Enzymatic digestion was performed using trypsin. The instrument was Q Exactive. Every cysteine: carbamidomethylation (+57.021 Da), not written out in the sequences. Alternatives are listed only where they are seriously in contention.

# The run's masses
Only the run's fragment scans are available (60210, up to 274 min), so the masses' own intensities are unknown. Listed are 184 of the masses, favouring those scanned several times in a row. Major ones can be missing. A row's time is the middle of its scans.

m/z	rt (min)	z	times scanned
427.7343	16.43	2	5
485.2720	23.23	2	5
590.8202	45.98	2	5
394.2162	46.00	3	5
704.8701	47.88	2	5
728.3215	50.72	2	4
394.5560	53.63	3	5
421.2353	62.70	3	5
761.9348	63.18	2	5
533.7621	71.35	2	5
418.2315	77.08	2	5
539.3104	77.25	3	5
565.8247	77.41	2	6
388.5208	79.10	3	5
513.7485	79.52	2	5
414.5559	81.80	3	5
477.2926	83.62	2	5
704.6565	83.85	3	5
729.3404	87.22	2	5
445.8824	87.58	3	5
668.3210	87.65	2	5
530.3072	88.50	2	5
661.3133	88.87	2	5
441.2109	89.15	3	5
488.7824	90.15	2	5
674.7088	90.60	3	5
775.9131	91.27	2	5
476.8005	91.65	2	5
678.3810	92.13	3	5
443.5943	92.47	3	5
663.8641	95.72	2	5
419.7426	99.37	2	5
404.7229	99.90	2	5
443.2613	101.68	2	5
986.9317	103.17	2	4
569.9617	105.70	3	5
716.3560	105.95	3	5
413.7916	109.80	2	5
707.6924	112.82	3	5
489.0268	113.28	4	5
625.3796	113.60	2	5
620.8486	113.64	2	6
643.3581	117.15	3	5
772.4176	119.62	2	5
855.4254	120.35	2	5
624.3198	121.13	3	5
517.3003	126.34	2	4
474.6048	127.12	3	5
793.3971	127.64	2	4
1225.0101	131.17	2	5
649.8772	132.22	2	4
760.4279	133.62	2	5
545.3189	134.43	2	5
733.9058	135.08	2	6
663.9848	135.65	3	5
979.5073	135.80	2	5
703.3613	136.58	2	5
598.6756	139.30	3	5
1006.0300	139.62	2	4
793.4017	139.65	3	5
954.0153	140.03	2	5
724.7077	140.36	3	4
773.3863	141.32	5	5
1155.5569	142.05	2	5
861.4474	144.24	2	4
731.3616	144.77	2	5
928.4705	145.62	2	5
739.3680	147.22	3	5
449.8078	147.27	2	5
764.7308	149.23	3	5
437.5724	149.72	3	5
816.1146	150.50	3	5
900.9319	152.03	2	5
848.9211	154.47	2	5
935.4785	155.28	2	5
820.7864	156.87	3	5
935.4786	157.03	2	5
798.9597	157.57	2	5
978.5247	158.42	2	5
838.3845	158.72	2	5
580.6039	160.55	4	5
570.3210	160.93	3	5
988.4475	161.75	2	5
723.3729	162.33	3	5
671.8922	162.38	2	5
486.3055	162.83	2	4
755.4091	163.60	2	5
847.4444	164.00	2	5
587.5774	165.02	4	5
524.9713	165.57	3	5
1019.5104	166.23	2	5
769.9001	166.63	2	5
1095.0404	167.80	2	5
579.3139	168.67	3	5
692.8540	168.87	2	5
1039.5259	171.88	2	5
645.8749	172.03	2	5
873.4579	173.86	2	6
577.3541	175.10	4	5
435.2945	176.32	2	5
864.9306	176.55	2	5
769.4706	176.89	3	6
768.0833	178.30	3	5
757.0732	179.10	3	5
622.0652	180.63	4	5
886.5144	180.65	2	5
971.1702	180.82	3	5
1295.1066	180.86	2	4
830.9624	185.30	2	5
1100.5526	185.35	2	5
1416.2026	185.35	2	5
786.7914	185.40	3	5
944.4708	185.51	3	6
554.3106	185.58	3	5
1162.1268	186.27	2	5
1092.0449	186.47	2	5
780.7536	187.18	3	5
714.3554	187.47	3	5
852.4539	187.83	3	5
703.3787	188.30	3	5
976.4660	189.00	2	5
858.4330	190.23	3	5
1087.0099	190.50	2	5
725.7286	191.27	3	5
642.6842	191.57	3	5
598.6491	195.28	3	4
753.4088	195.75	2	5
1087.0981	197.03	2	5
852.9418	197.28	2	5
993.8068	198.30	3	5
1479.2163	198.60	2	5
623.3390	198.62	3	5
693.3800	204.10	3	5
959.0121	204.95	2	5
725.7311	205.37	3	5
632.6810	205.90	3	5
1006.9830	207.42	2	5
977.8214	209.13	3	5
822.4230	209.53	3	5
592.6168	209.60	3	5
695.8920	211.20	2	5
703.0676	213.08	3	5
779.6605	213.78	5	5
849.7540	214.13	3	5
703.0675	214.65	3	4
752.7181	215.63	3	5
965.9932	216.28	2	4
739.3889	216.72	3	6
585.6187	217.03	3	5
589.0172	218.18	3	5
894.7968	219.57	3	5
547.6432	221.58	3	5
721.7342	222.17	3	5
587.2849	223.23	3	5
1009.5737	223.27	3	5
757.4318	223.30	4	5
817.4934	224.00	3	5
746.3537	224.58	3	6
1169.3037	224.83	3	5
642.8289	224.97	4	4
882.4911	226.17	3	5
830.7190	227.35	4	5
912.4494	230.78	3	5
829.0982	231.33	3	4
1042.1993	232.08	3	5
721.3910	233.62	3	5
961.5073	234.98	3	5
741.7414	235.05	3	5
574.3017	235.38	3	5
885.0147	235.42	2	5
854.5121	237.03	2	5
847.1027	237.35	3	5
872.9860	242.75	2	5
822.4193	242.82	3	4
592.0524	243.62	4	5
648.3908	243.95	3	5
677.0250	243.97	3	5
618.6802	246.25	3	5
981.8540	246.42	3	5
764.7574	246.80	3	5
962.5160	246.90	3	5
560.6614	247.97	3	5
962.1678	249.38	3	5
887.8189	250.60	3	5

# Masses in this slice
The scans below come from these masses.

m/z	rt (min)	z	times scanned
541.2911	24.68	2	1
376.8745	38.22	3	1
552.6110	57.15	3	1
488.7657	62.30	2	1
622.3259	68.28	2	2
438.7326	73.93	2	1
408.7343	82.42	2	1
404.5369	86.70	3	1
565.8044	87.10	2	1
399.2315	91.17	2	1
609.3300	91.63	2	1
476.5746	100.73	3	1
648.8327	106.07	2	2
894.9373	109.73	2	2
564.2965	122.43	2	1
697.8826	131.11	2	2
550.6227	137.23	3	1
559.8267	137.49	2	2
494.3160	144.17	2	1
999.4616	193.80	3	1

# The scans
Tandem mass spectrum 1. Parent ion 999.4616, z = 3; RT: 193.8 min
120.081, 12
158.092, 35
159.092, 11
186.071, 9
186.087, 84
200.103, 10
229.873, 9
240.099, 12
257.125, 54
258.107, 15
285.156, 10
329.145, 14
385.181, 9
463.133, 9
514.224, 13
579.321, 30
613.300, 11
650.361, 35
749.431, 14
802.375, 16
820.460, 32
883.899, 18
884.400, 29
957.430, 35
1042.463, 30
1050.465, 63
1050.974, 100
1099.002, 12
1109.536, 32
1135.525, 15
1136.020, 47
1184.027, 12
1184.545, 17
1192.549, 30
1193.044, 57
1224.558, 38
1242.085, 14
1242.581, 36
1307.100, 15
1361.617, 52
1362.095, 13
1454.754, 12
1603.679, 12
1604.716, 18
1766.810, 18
Call: NAAQEVNGIWFYNQHDCEAVASLFGR (very strong)
Peaks accounted for: 1050.974 is y17^2 13C, 186.087 is b2, 1050.465 is y17^2, 1193.044 is y20^2 13C, 257.125 is b3, 1361.617 is y12, 1224.558 is y11, 1242.581 is y21^2 13C, 957.430 is y16^2, 158.092 is a2, 650.361 is y6, 1109.536 is y10, 820.460 is y8, 579.321 is y5, 1192.549 is y20^2, 884.400 is y15^2 13C, 883.899 is y15^2, 1766.810 is y15, 802.375 is y14^2, 1135.525 is y19^2, 258.107 is internal QE, 1242.085 is y21^2, 329.145 is internal AQE, 749.431 is y7, 514.224 is b5, 1362.095 is y23-17^2, 1184.027 is y20-17^2, 120.081 is F immonium, 240.099 is b3-17, 613.300 is b6, 159.092 is W immonium, 285.156 is internal NGI, 200.103 is internal AQ, 385.181 is b4

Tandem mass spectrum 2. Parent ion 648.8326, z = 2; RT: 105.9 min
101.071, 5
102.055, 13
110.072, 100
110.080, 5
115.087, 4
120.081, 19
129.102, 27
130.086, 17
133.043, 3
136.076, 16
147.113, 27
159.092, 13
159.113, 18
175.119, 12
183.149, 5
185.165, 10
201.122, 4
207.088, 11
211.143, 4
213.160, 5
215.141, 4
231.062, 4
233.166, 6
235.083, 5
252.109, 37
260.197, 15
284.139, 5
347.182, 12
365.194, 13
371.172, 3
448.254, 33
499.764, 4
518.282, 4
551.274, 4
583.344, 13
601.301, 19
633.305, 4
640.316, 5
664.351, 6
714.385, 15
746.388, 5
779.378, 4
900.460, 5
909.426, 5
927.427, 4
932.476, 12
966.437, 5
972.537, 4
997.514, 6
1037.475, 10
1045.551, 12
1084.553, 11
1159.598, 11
Call: HNLWLDEELK (very strong)
Peaks accounted for: 110.072 is H immonium, 252.109 is b2, 147.113 is y1, 129.102 is y1-18, 130.086 is y1-17, 260.197 is y2, 159.092 is W immonium, 102.055 is E immonium, 365.194 is b3, 347.182 is b3-18, 932.476 is y7, 1045.551 is y8, 1159.598 is y9, 1037.475 is b8, 664.351 is b5, 235.083 is b2-17, 746.388 is y6, 640.316 is precursor-17^2, 633.305 is y5, 779.378 is b6, 551.274 is b4, 518.282 is y4

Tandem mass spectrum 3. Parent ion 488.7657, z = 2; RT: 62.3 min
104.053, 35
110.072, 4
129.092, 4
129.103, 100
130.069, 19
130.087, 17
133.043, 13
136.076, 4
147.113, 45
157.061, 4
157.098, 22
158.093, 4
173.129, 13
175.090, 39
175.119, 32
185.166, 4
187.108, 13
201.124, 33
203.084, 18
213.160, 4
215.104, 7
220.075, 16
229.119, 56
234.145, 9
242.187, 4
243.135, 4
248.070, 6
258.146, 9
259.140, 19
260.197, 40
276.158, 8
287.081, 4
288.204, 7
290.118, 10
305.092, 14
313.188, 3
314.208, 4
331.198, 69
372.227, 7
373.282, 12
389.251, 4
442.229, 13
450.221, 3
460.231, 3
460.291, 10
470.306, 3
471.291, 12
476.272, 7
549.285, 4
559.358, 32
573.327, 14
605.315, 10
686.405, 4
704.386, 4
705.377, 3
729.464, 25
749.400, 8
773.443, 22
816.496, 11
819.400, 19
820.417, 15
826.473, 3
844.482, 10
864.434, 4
Call: CSGIVATLR (very strong)
Peaks accounted for: 175.119 is y1, 559.358 is y5, 729.464 is y7, 220.075 is a2, 305.092 is b3, 133.043 is a1, 816.496 is y8, 460.291 is y4, 288.204 is y2, 372.227 is y3-17, 248.070 is b2, 389.251 is y3, 158.093 is y1-17, 287.081 is b3-18
Probably mixed in: MASILEPSK, 2+, precursor 488.26. Ions: 147.113 is y1, 203.084 is b2, 234.145 is y2, 290.118 is b3, 331.198 is y3, 573.327 is y5, 686.405 is y6, 773.443 is y7, 844.482 is y8

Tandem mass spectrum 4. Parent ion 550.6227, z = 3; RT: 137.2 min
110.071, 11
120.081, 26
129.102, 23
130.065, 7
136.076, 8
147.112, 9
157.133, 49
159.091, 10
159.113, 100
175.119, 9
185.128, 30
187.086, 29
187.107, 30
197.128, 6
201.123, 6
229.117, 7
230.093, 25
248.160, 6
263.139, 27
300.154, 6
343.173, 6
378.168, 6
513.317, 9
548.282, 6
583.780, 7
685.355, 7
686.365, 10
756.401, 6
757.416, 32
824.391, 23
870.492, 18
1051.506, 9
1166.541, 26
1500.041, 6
Call: SVIAIDGGLFEHYTK (very strong)
Peaks accounted for: 159.113 is a2, 157.133 is internal IA-28, 187.107 is b2, 185.128 is internal IA, 1166.541 is y10, 120.081 is F immonium, 824.391 is y6, 129.102 is y1-18, 110.071 is H immonium, 1051.506 is y9, 147.112 is y1, 136.076 is Y immonium, 583.780 is y10^2, 229.117 is internal ID, 548.282 is y4, 201.123 is internal ID-28, 248.160 is y2, 300.154 is internal AID

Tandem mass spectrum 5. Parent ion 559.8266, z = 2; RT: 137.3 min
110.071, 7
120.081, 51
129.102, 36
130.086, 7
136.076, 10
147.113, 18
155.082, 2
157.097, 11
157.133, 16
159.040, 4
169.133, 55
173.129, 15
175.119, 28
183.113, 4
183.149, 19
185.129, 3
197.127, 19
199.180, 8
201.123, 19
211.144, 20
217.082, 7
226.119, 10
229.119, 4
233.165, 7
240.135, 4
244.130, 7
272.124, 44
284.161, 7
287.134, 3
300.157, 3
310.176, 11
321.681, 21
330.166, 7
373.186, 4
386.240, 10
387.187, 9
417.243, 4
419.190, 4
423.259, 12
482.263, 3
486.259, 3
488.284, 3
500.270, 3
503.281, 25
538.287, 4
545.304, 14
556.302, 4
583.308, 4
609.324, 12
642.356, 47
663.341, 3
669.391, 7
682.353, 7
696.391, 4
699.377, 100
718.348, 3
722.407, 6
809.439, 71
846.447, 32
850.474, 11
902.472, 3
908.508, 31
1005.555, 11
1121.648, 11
Call: LPVSLADLYK (very strong)
Peaks accounted for: 809.439 is y7, 129.102 is y1-18, 908.508 is y8, 503.281 is y9^2, 211.144 is b2, 183.149 is a2, 147.113 is y1, 609.324 is y5, 423.259 is y3, 1005.555 is y9, 310.176 is y2, 136.076 is Y immonium, 387.187 is internal SLAD, 130.086 is y1-17, 284.161 is internal PVS, 722.407 is y6, 583.308 is internal PVSLAD, 538.287 is y4, 696.391 is b7, 300.157 is internal LAD

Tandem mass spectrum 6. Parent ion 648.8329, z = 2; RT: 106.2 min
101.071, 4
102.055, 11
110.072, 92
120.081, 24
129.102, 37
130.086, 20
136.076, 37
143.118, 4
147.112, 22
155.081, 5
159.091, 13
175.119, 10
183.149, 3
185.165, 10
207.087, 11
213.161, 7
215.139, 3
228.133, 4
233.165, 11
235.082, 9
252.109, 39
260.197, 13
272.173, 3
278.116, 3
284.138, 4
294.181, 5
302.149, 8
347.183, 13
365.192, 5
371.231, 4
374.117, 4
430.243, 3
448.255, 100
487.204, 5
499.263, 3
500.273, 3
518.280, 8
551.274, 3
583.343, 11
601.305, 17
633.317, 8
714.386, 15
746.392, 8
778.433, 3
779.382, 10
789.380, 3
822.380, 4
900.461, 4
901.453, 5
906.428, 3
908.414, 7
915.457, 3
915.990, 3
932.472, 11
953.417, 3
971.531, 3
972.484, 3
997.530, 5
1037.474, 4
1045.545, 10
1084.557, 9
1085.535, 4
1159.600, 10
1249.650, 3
Same precursor as scan 2 and at about the same time. The peaks in common include scan 2's y1, y2, y4, y5, y6, y7, y8 and y9.
Call: HNLWLDEELK (very strong)
Peaks accounted for: 110.072 is H immonium, 252.109 is b2, 129.102 is y1-18, 147.112 is y1, 130.086 is y1-17, 260.197 is y2, 159.091 is W immonium, 347.183 is b3-18, 932.472 is y7, 102.055 is E immonium, 779.382 is b6, 1159.600 is y9, 1045.545 is y8, 235.082 is b2-17, 518.280 is y4, 746.392 is y6, 633.317 is y5, 908.414 is b7, 365.192 is b3, 487.204 is internal LDEE, 1037.474 is b8, 374.117 is internal DEE, 371.231 is y3-18, 228.133 is internal NL, 551.274 is b4, 915.457 is y7-17, 500.273 is y4-18

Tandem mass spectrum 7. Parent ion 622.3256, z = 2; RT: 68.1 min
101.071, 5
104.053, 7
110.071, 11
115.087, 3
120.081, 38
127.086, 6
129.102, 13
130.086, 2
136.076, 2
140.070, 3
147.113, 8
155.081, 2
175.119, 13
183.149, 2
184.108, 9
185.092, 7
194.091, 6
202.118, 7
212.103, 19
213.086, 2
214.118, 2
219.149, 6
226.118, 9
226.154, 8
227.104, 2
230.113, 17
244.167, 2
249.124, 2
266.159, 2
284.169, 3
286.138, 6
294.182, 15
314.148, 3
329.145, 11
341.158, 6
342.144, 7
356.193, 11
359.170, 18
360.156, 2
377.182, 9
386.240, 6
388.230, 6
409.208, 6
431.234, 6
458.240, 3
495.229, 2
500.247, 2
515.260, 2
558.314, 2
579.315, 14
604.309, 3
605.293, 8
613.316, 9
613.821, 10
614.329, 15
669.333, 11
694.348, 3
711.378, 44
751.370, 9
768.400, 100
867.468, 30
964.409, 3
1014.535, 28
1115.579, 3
Call: QTFVGPPENVR (very strong)
Peaks accounted for: 768.400 is y7, 711.378 is y6, 120.081 is F immonium, 867.468 is y8, 1014.535 is y9, 212.103 is b2-18, 359.170 is b3-18, 230.113 is b2, 614.329 is y5, 175.119 is y1, 356.193 is y6^2, 613.821 is precursor-18^2 13C, 613.316 is precursor-18^2, 751.370 is y7-17, 377.182 is b3, 202.118 is a2, 127.086 is internal GP-28, 388.230 is y3, 101.071 is a1, 694.348 is y6-17, 458.240 is b4-18, 1115.579 is y10, 213.086 is b2-17, 214.118 is internal NV, 515.260 is b5-18, 249.124 is internal TF, 155.081 is internal GP, 360.156 is b3-17, 227.104 is internal PE, 500.247 is y4-17

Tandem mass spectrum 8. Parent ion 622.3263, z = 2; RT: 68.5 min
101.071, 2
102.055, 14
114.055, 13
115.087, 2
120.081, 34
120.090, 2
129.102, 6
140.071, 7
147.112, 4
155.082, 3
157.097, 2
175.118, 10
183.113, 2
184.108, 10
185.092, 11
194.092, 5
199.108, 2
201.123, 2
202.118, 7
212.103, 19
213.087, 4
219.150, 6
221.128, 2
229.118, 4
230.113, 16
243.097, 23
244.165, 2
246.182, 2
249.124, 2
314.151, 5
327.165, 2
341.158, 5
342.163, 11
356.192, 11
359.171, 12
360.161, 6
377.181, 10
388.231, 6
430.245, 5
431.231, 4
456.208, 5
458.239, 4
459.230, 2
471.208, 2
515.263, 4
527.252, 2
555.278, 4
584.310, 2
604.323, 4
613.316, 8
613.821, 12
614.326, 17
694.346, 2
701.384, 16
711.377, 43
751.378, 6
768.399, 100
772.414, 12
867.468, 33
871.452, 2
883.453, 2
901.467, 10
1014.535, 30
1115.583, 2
The same precursor as scan 7 and at about the same time. Shared peaks include scan 7's y3, y5, y6, y6^2, y7, y8, y9 and y10.
Call: QTFVGPPENVR (very strong)
Peaks accounted for: 768.399 is y7, 711.377 is y6, 120.081 is F immonium, 867.468 is y8, 1014.535 is y9, 212.103 is b2-18, 614.326 is y5, 230.113 is b2, 102.055 is E immonium, 359.171 is b3-18, 613.821 is precursor-18^2 13C, 356.192 is y6^2, 377.181 is b3, 175.118 is y1, 613.316 is precursor-18^2, 202.118 is a2, 751.378 is y7-17, 388.231 is y3, 129.102 is internal VG-28, 213.087 is b2-17, 458.239 is b4-18, 515.263 is b5-18, 155.082 is internal GP, 694.346 is y6-17, 1115.583 is y10, 249.124 is internal TF, 101.071 is a1, 221.128 is internal TF-28, 157.097 is internal VG

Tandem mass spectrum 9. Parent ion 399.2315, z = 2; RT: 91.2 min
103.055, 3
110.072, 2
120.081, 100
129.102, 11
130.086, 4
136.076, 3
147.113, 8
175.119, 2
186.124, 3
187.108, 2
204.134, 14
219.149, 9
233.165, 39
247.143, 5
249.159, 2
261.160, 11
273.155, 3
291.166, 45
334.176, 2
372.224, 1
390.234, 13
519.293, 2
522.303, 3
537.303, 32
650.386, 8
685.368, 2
Call: FLFVSGK (very strong)
Peaks accounted for: 120.081 is F immonium, 291.166 is y3, 233.165 is a2, 537.303 is y5, 204.134 is y2, 390.234 is y4, 261.160 is b2, 129.102 is y1-18, 219.149 is internal FV-28, 650.386 is y6, 147.113 is y1, 247.143 is internal FV, 130.086 is y1-17, 273.155 is y3-18, 186.124 is y2-18, 519.293 is y5-18, 334.176 is internal FVS, 187.108 is y2-17, 372.224 is y4-18

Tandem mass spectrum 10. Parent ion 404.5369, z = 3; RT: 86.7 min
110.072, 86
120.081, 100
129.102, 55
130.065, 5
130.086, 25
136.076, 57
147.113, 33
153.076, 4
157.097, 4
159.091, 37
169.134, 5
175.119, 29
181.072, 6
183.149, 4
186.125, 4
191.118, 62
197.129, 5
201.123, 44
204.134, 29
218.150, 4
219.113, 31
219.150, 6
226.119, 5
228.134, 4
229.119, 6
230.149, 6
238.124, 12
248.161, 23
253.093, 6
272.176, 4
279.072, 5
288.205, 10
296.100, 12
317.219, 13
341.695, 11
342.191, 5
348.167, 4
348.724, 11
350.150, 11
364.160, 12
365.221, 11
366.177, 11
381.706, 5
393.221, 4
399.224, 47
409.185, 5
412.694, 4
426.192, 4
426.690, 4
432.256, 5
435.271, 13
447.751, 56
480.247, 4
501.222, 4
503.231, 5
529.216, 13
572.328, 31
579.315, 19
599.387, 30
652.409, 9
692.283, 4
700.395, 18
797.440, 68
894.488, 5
Call: [+43.0058]-HDIHYWLGK (very weak); alternatively [+43.0058]-HDLHYWLGK (very weak); alternatively [+43.0058]-HDIHYWIGK (very weak)
Mass alone cannot separate the I and L versions.
Fragments explained for the leading candidate: 110.072 is H immonium, 136.076 is Y immonium, 129.102 is y1-18, 159.091 is W immonium, 147.113 is y1, 204.134 is y2, 130.086 is y1-17, 317.219 is y3, 296.100 is b2, 366.177 is internal DIH, 181.072 is b1, 409.185 is b3, 153.076 is a1, 186.125 is y2-18

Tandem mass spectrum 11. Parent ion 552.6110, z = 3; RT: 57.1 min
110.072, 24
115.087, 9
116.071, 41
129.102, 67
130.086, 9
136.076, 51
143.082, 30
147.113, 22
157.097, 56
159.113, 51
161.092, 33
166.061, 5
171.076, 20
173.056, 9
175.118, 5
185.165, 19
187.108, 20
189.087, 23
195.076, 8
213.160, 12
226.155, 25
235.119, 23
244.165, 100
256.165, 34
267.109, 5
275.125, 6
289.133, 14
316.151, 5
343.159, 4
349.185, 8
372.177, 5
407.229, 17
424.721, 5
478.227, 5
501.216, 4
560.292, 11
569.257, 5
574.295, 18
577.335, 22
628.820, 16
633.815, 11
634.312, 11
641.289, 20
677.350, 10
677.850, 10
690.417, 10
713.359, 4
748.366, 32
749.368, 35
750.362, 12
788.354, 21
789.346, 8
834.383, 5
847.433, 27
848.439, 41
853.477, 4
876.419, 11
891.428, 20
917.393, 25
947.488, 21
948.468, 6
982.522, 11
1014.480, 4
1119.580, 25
Call: STNPHHEYIGLYPK (very strong)
Peaks accounted for: 244.165 is y2, 129.102 is y1-18, 136.076 is Y immonium, 161.092 is a2, 226.155 is y2-18, 1119.580 is y9, 110.072 is H immonium, 189.087 is b2, 147.113 is y1, 577.335 is y5, 171.076 is b2-18, 407.229 is y3, 628.820 is y10^2, 982.522 is y8, 560.292 is y9^2, 677.850 is y11^2 13C, 690.417 is y6, 677.350 is y11^2, 130.086 is y1-17, 372.177 is internal PHH, 853.477 is y7, 501.216 is internal PHHE
Probably mixed in: SVEFYESSR, 2+, precursor 552.25. Ions: 175.118 is y1, 187.108 is b2, 316.151 is b3, 349.185 is y3, 478.227 is y4, 641.289 is y5, 788.354 is y6, 917.393 is y7

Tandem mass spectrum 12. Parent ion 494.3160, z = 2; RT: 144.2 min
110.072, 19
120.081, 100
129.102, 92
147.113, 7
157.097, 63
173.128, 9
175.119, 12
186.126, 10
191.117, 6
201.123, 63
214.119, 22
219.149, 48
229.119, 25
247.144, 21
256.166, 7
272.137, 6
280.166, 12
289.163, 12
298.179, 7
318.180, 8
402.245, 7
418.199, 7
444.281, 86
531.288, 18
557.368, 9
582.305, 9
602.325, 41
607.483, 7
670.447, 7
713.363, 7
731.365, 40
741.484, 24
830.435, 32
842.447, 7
Call: VFALIPSLK (very strong)
Peaks accounted for: 120.081 is F immonium, 129.102 is y1-18, 444.281 is y4, 219.149 is a2, 741.484 is y7, 247.144 is b2, 557.368 is y5, 318.180 is b3, 670.447 is y6, 147.113 is y1

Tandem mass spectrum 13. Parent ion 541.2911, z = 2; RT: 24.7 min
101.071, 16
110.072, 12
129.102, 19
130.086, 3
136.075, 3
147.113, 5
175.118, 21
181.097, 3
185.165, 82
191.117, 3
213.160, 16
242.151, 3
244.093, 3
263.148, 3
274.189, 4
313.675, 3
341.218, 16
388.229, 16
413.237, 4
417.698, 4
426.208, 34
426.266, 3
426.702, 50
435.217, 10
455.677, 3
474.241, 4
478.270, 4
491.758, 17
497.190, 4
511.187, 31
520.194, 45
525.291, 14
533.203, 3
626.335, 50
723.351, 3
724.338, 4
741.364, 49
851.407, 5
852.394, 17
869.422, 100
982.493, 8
Call: VIQDTHNVR (very strong)
Peaks accounted for: 869.422 is y7, 185.165 is a2, 426.702 is y7-17^2, 626.335 is y5, 741.364 is y6, 426.208 is y7-18^2, 175.118 is y1, 491.758 is y8^2, 852.394 is y7-17, 341.218 is b3, 213.160 is b2, 101.071 is Q immonium, 388.229 is y3, 525.291 is y4, 110.072 is H immonium, 435.217 is y7^2, 982.493 is y8, 851.407 is y7-18, 274.189 is y2, 724.338 is y6-17, 244.093 is internal QD, 263.148 is y4^2, 723.351 is y6-18, 242.151 is internal IQ, 313.675 is y5^2

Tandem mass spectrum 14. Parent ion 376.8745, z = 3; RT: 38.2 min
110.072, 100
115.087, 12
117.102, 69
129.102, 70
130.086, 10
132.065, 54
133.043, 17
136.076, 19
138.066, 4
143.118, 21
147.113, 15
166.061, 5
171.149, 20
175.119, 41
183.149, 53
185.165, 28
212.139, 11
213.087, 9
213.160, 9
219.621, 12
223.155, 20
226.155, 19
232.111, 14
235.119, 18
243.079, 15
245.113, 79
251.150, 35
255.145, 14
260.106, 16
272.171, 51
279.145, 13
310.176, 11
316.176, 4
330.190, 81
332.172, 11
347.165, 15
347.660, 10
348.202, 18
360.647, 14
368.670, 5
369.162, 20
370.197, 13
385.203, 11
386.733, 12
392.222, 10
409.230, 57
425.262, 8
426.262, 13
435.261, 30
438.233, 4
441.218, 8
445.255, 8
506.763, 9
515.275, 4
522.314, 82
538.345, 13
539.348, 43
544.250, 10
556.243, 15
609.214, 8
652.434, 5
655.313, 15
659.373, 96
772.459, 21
Call: VCPIHLHPR (very strong)
Peaks accounted for: 110.072 is H immonium, 659.373 is y5, 522.314 is y4, 330.190 is y5^2, 409.230 is y3, 272.171 is y2, 175.119 is y1, 251.150 is internal IH, 435.261 is y7^2, 772.459 is y6, 223.155 is internal IH-28, 348.202 is internal PIH, 235.119 is internal HP, 133.043 is C(cam) immonium, 260.106 is b2, 232.111 is a2, 255.145 is y2-17, 386.733 is y6^2, 506.763 is y8-17^2, 515.275 is y8^2

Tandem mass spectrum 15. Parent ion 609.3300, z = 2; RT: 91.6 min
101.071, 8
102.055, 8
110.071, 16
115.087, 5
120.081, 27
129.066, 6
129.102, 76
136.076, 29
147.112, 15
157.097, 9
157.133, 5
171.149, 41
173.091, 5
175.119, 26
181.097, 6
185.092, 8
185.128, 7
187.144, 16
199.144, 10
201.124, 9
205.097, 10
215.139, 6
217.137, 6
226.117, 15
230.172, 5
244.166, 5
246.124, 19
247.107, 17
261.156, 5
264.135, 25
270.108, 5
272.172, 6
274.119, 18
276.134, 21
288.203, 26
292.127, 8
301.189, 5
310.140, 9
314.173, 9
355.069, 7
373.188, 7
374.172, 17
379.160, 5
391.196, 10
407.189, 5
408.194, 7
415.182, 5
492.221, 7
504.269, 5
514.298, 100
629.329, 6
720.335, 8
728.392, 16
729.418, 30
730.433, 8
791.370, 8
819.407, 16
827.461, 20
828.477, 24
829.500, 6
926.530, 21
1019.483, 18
Call: QYVVVDPEIR (very strong)
Peaks accounted for: 514.298 is y4, 136.076 is Y immonium, 288.203 is y2, 175.119 is y1, 264.135 is a2, 926.530 is y8, 827.461 is y7, 274.119 is b2-18, 374.172 is b3-17, 728.392 is y6, 391.196 is b3, 314.173 is internal VVD, 101.071 is a1, 292.127 is b2, 102.055 is E immonium, 373.188 is b3-18, 629.329 is y5

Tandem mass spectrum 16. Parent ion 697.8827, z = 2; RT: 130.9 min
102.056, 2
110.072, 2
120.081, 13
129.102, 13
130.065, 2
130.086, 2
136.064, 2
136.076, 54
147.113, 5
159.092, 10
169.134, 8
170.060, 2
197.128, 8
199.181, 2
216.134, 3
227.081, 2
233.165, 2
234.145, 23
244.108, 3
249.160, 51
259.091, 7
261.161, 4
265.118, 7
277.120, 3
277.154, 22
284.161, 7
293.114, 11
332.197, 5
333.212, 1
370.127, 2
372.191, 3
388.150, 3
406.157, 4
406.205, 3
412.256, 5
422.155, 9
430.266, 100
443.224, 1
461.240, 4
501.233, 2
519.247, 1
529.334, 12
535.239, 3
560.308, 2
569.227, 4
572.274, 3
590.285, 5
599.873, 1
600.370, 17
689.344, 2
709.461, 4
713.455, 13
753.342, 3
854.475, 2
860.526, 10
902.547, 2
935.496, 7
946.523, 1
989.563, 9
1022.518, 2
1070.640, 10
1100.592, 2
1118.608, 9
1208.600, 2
Call: IYEEFLAVPVSK (very strong)
Peaks accounted for: 430.266 is y4, 136.076 is Y immonium, 249.160 is a2, 234.145 is y2, 277.154 is b2, 600.370 is y6, 120.081 is F immonium, 129.102 is y1-18, 713.455 is y7, 529.334 is y5, 293.114 is internal YE, 860.526 is y8, 1118.608 is y10, 422.155 is internal YEE, 989.563 is y9, 169.134 is internal VP-28, 197.128 is internal VP, 259.091 is internal EE, 284.161 is internal PVS, 265.118 is internal YE-28, 412.256 is y4-18, 147.113 is y1, 332.197 is internal FLA, 461.240 is internal EFLA, 569.227 is internal YEEF, 261.161 is internal FL, 535.239 is b4, 216.134 is y2-18, 277.120 is internal EF, 130.086 is y1-17, 233.165 is internal FL-28, 102.056 is E immonium, 1100.592 is y10-18, 333.212 is y3, 519.247 is internal EEFL

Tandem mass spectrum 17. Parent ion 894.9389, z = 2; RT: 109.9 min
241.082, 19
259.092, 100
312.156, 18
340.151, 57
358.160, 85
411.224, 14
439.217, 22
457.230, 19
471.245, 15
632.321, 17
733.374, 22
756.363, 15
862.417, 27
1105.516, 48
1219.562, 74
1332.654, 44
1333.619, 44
Call: EEVVINGWETEQVEK (very strong)
Peaks accounted for: 259.092 is b2, 358.160 is b3, 1219.562 is y10, 340.151 is b3-18, 1105.516 is y9, 1332.654 is y11, 862.417 is y7, 439.217 is b4-18, 733.374 is y6, 241.082 is b2-18, 457.230 is b4, 632.321 is y5

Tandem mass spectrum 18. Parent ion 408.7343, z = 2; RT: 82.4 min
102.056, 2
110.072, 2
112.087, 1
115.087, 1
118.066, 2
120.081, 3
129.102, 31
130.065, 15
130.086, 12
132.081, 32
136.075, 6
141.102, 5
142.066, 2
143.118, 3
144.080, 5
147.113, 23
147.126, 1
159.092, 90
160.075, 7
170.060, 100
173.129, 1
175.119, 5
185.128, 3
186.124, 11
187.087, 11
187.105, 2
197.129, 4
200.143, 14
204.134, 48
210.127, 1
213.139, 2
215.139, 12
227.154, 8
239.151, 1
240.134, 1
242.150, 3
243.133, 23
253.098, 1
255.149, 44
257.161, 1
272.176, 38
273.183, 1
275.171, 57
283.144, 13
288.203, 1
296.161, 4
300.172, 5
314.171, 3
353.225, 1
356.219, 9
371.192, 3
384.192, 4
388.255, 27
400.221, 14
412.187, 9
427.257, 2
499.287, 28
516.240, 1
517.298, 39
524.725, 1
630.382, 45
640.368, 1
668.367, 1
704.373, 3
Call: WLEIAGK (very strong)
Peaks accounted for: 159.092 is W immonium, 275.171 is y3, 204.134 is y2, 630.382 is y6, 517.298 is y5, 272.176 is a2, 129.102 is y1-18, 499.287 is y5-18, 388.255 is y4, 243.133 is internal LE, 147.113 is y1, 400.221 is precursor-17^2, 215.139 is internal LE-28, 130.086 is y1-17, 186.124 is y2-18, 356.219 is internal LEI, 300.172 is b2, 296.161 is internal EIA-18, 371.192 is internal EIAG, 242.150 is internal IAG, 314.171 is internal EIA, 185.128 is internal IA, 187.105 is y2-17, 102.056 is E immonium, 427.257 is internal LEIA, 257.161 is y3-18

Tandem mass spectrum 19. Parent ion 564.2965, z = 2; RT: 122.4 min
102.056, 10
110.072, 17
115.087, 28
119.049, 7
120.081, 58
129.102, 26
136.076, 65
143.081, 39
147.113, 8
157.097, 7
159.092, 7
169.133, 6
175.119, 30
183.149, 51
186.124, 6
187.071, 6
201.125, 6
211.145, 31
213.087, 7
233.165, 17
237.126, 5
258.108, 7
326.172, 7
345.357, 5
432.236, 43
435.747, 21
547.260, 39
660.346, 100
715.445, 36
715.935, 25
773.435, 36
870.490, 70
Call: AADPLIDAWR (very strong)
Peaks accounted for: 660.346 is y5, 870.490 is y7, 183.149 is internal PL-28, 432.236 is y3, 143.081 is b2, 547.260 is y4, 773.435 is y6, 211.145 is internal PL, 175.119 is y1, 115.087 is a2, 435.747 is y7^2, 213.087 is internal DP, 326.172 is internal DPL, 258.108 is b3, 159.092 is W immonium, 187.071 is internal AD

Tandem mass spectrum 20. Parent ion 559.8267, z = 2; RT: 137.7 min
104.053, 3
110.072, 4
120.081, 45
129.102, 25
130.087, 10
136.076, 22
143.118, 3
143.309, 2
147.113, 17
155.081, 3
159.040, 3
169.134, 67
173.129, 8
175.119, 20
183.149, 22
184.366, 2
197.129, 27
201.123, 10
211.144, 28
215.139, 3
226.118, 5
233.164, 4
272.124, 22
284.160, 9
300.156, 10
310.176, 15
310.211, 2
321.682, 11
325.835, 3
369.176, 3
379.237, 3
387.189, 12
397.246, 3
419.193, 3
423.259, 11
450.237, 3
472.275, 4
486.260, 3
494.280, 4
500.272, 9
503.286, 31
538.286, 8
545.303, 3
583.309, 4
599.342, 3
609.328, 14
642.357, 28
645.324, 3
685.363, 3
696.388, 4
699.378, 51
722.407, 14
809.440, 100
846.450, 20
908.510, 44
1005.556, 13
The same precursor as scan 5 and at about the same time. The peaks in common include that scan's y3, y4, y5, y6, y7, y8, y9 and y9^2.
Call: LPVSLADLYK (very strong)
Peaks accounted for: 809.440 is y7, 169.134 is internal PV-28, 908.510 is y8, 503.286 is y9^2, 211.144 is b2, 197.129 is internal PV, 129.102 is y1-18, 183.149 is a2, 136.076 is Y immonium, 147.113 is y1, 310.176 is y2, 609.328 is y5, 722.407 is y6, 1005.556 is y9, 387.189 is internal SLAD, 423.259 is y3, 300.156 is internal LAD, 201.123 is internal SL, 130.087 is y1-17, 284.160 is internal PVS, 538.286 is y4, 173.129 is internal SL-28, 494.280 is y9-18^2, 583.309 is internal PVSLAD, 696.388 is b7, 397.246 is b4, 379.237 is b4-18, 310.211 is b3

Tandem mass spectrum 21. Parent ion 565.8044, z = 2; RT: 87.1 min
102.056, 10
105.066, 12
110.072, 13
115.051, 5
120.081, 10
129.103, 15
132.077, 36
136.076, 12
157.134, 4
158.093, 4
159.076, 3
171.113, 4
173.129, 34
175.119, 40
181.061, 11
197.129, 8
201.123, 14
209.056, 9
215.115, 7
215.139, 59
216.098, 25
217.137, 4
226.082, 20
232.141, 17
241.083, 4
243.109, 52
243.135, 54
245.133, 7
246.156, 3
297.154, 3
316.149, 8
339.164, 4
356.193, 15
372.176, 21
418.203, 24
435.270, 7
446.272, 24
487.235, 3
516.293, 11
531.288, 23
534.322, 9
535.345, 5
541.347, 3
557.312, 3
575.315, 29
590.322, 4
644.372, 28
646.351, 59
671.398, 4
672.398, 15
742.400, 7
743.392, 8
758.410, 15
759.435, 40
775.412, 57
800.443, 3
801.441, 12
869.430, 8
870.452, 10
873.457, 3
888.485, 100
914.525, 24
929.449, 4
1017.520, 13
Call: NQIMLIGEGR (very strong)
Peaks accounted for: 775.412 is y7, 243.109 is b2, 175.119 is y1, 644.372 is y6, 418.203 is y4, 531.288 is y5, 226.082 is b2-17, 232.141 is y2, 356.193 is b3, 102.056 is E immonium, 215.115 is a2, 339.164 is b3-17, 158.093 is y1-17, 487.235 is b4

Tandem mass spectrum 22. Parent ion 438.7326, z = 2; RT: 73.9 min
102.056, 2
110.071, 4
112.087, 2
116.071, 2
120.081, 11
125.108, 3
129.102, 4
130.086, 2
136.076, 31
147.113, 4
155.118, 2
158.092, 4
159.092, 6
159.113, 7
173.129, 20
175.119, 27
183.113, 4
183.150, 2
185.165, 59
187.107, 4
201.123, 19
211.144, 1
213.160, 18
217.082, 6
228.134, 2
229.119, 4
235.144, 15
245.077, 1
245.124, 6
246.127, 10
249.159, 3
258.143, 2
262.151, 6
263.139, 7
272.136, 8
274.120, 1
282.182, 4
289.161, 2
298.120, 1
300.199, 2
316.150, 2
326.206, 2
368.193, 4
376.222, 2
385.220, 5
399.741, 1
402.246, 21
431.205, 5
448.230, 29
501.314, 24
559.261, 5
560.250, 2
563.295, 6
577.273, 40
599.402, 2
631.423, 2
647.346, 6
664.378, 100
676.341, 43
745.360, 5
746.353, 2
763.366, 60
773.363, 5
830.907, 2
Call: LSVEWSR (very strong)
Peaks accounted for: 763.366 is y6, 676.341 is y5, 577.273 is y4, 448.230 is y3, 175.119 is y1, 173.129 is a2, 201.123 is b2, 159.113 is internal SV-28, 159.092 is W immonium, 245.124 is y2-17, 262.151 is y2, 559.261 is y4-18, 745.360 is y6-18, 431.205 is y3-17, 187.107 is internal SV, 158.092 is y1-17, 282.182 is b3-18, 183.113 is b2-18, 229.119 is internal VE, 102.056 is E immonium, 560.250 is y4-17, 112.087 is R-17 immonium, 316.150 is internal SVE, 746.353 is y6-17, 274.120 is internal WS
Probably mixed in: LVYVLNR, 2+, precursor 438.77. Ions: 213.160 is b2, 289.161 is y2, 376.222 is b3, 402.246 is y3, 501.314 is y4, 664.378 is y5

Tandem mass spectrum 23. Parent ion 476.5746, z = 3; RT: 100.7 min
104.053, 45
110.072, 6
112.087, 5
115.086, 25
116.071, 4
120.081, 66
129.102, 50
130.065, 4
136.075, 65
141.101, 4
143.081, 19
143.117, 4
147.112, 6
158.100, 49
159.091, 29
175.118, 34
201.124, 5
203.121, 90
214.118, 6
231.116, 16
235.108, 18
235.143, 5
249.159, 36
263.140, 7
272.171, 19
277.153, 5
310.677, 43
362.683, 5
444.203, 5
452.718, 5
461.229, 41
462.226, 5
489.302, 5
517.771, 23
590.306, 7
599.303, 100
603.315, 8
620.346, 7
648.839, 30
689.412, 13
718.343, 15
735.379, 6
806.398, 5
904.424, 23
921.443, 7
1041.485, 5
Call: MVYIWDTTSRR (very strong)
Peaks accounted for: 599.303 is y9^2, 203.121 is a2, 136.075 is Y immonium, 104.053 is M immonium, 310.677 is y5^2, 461.229 is y7^2, 249.159 is internal YI-28, 175.118 is y1, 648.839 is y10^2, 159.091 is W immonium, 904.424 is y7-17, 517.771 is y8^2, 231.116 is b2, 718.343 is y6-17, 603.315 is y5-17, 921.443 is y7, 620.346 is y5, 263.140 is internal VY, 590.306 is y9-18^2, 735.379 is y6, 452.718 is y7-17^2, 112.087 is R-17 immonium, 235.143 is internal VY-28, 277.153 is internal YI

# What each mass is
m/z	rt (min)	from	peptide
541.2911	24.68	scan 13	VIQDTHNVR
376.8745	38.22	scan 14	VCPIHLHPR
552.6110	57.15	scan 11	STNPHHEYIGLYPK
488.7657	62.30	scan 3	CSGIVATLR
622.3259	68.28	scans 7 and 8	QTFVGPPENVR
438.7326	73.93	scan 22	LSVEWSR
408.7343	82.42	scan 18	WLEIAGK
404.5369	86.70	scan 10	[+43.0058]-HDIHYWLGK (only a guess)
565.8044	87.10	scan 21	NQIMLIGEGR
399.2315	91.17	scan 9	FLFVSGK
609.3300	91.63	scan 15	QYVVVDPEIR
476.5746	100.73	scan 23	MVYIWDTTSRR
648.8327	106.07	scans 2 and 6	HNLWLDEELK
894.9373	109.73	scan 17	EEVVINGWETEQVEK
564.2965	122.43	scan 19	AADPLIDAWR
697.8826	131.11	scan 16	IYEEFLAVPVSK
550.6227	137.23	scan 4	SVIAIDGGLFEHYTK
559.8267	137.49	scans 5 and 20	LPVSLADLYK
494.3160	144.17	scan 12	VFALIPSLK
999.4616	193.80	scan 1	NAAQEVNGIWFYNQHDCEAVASLFGR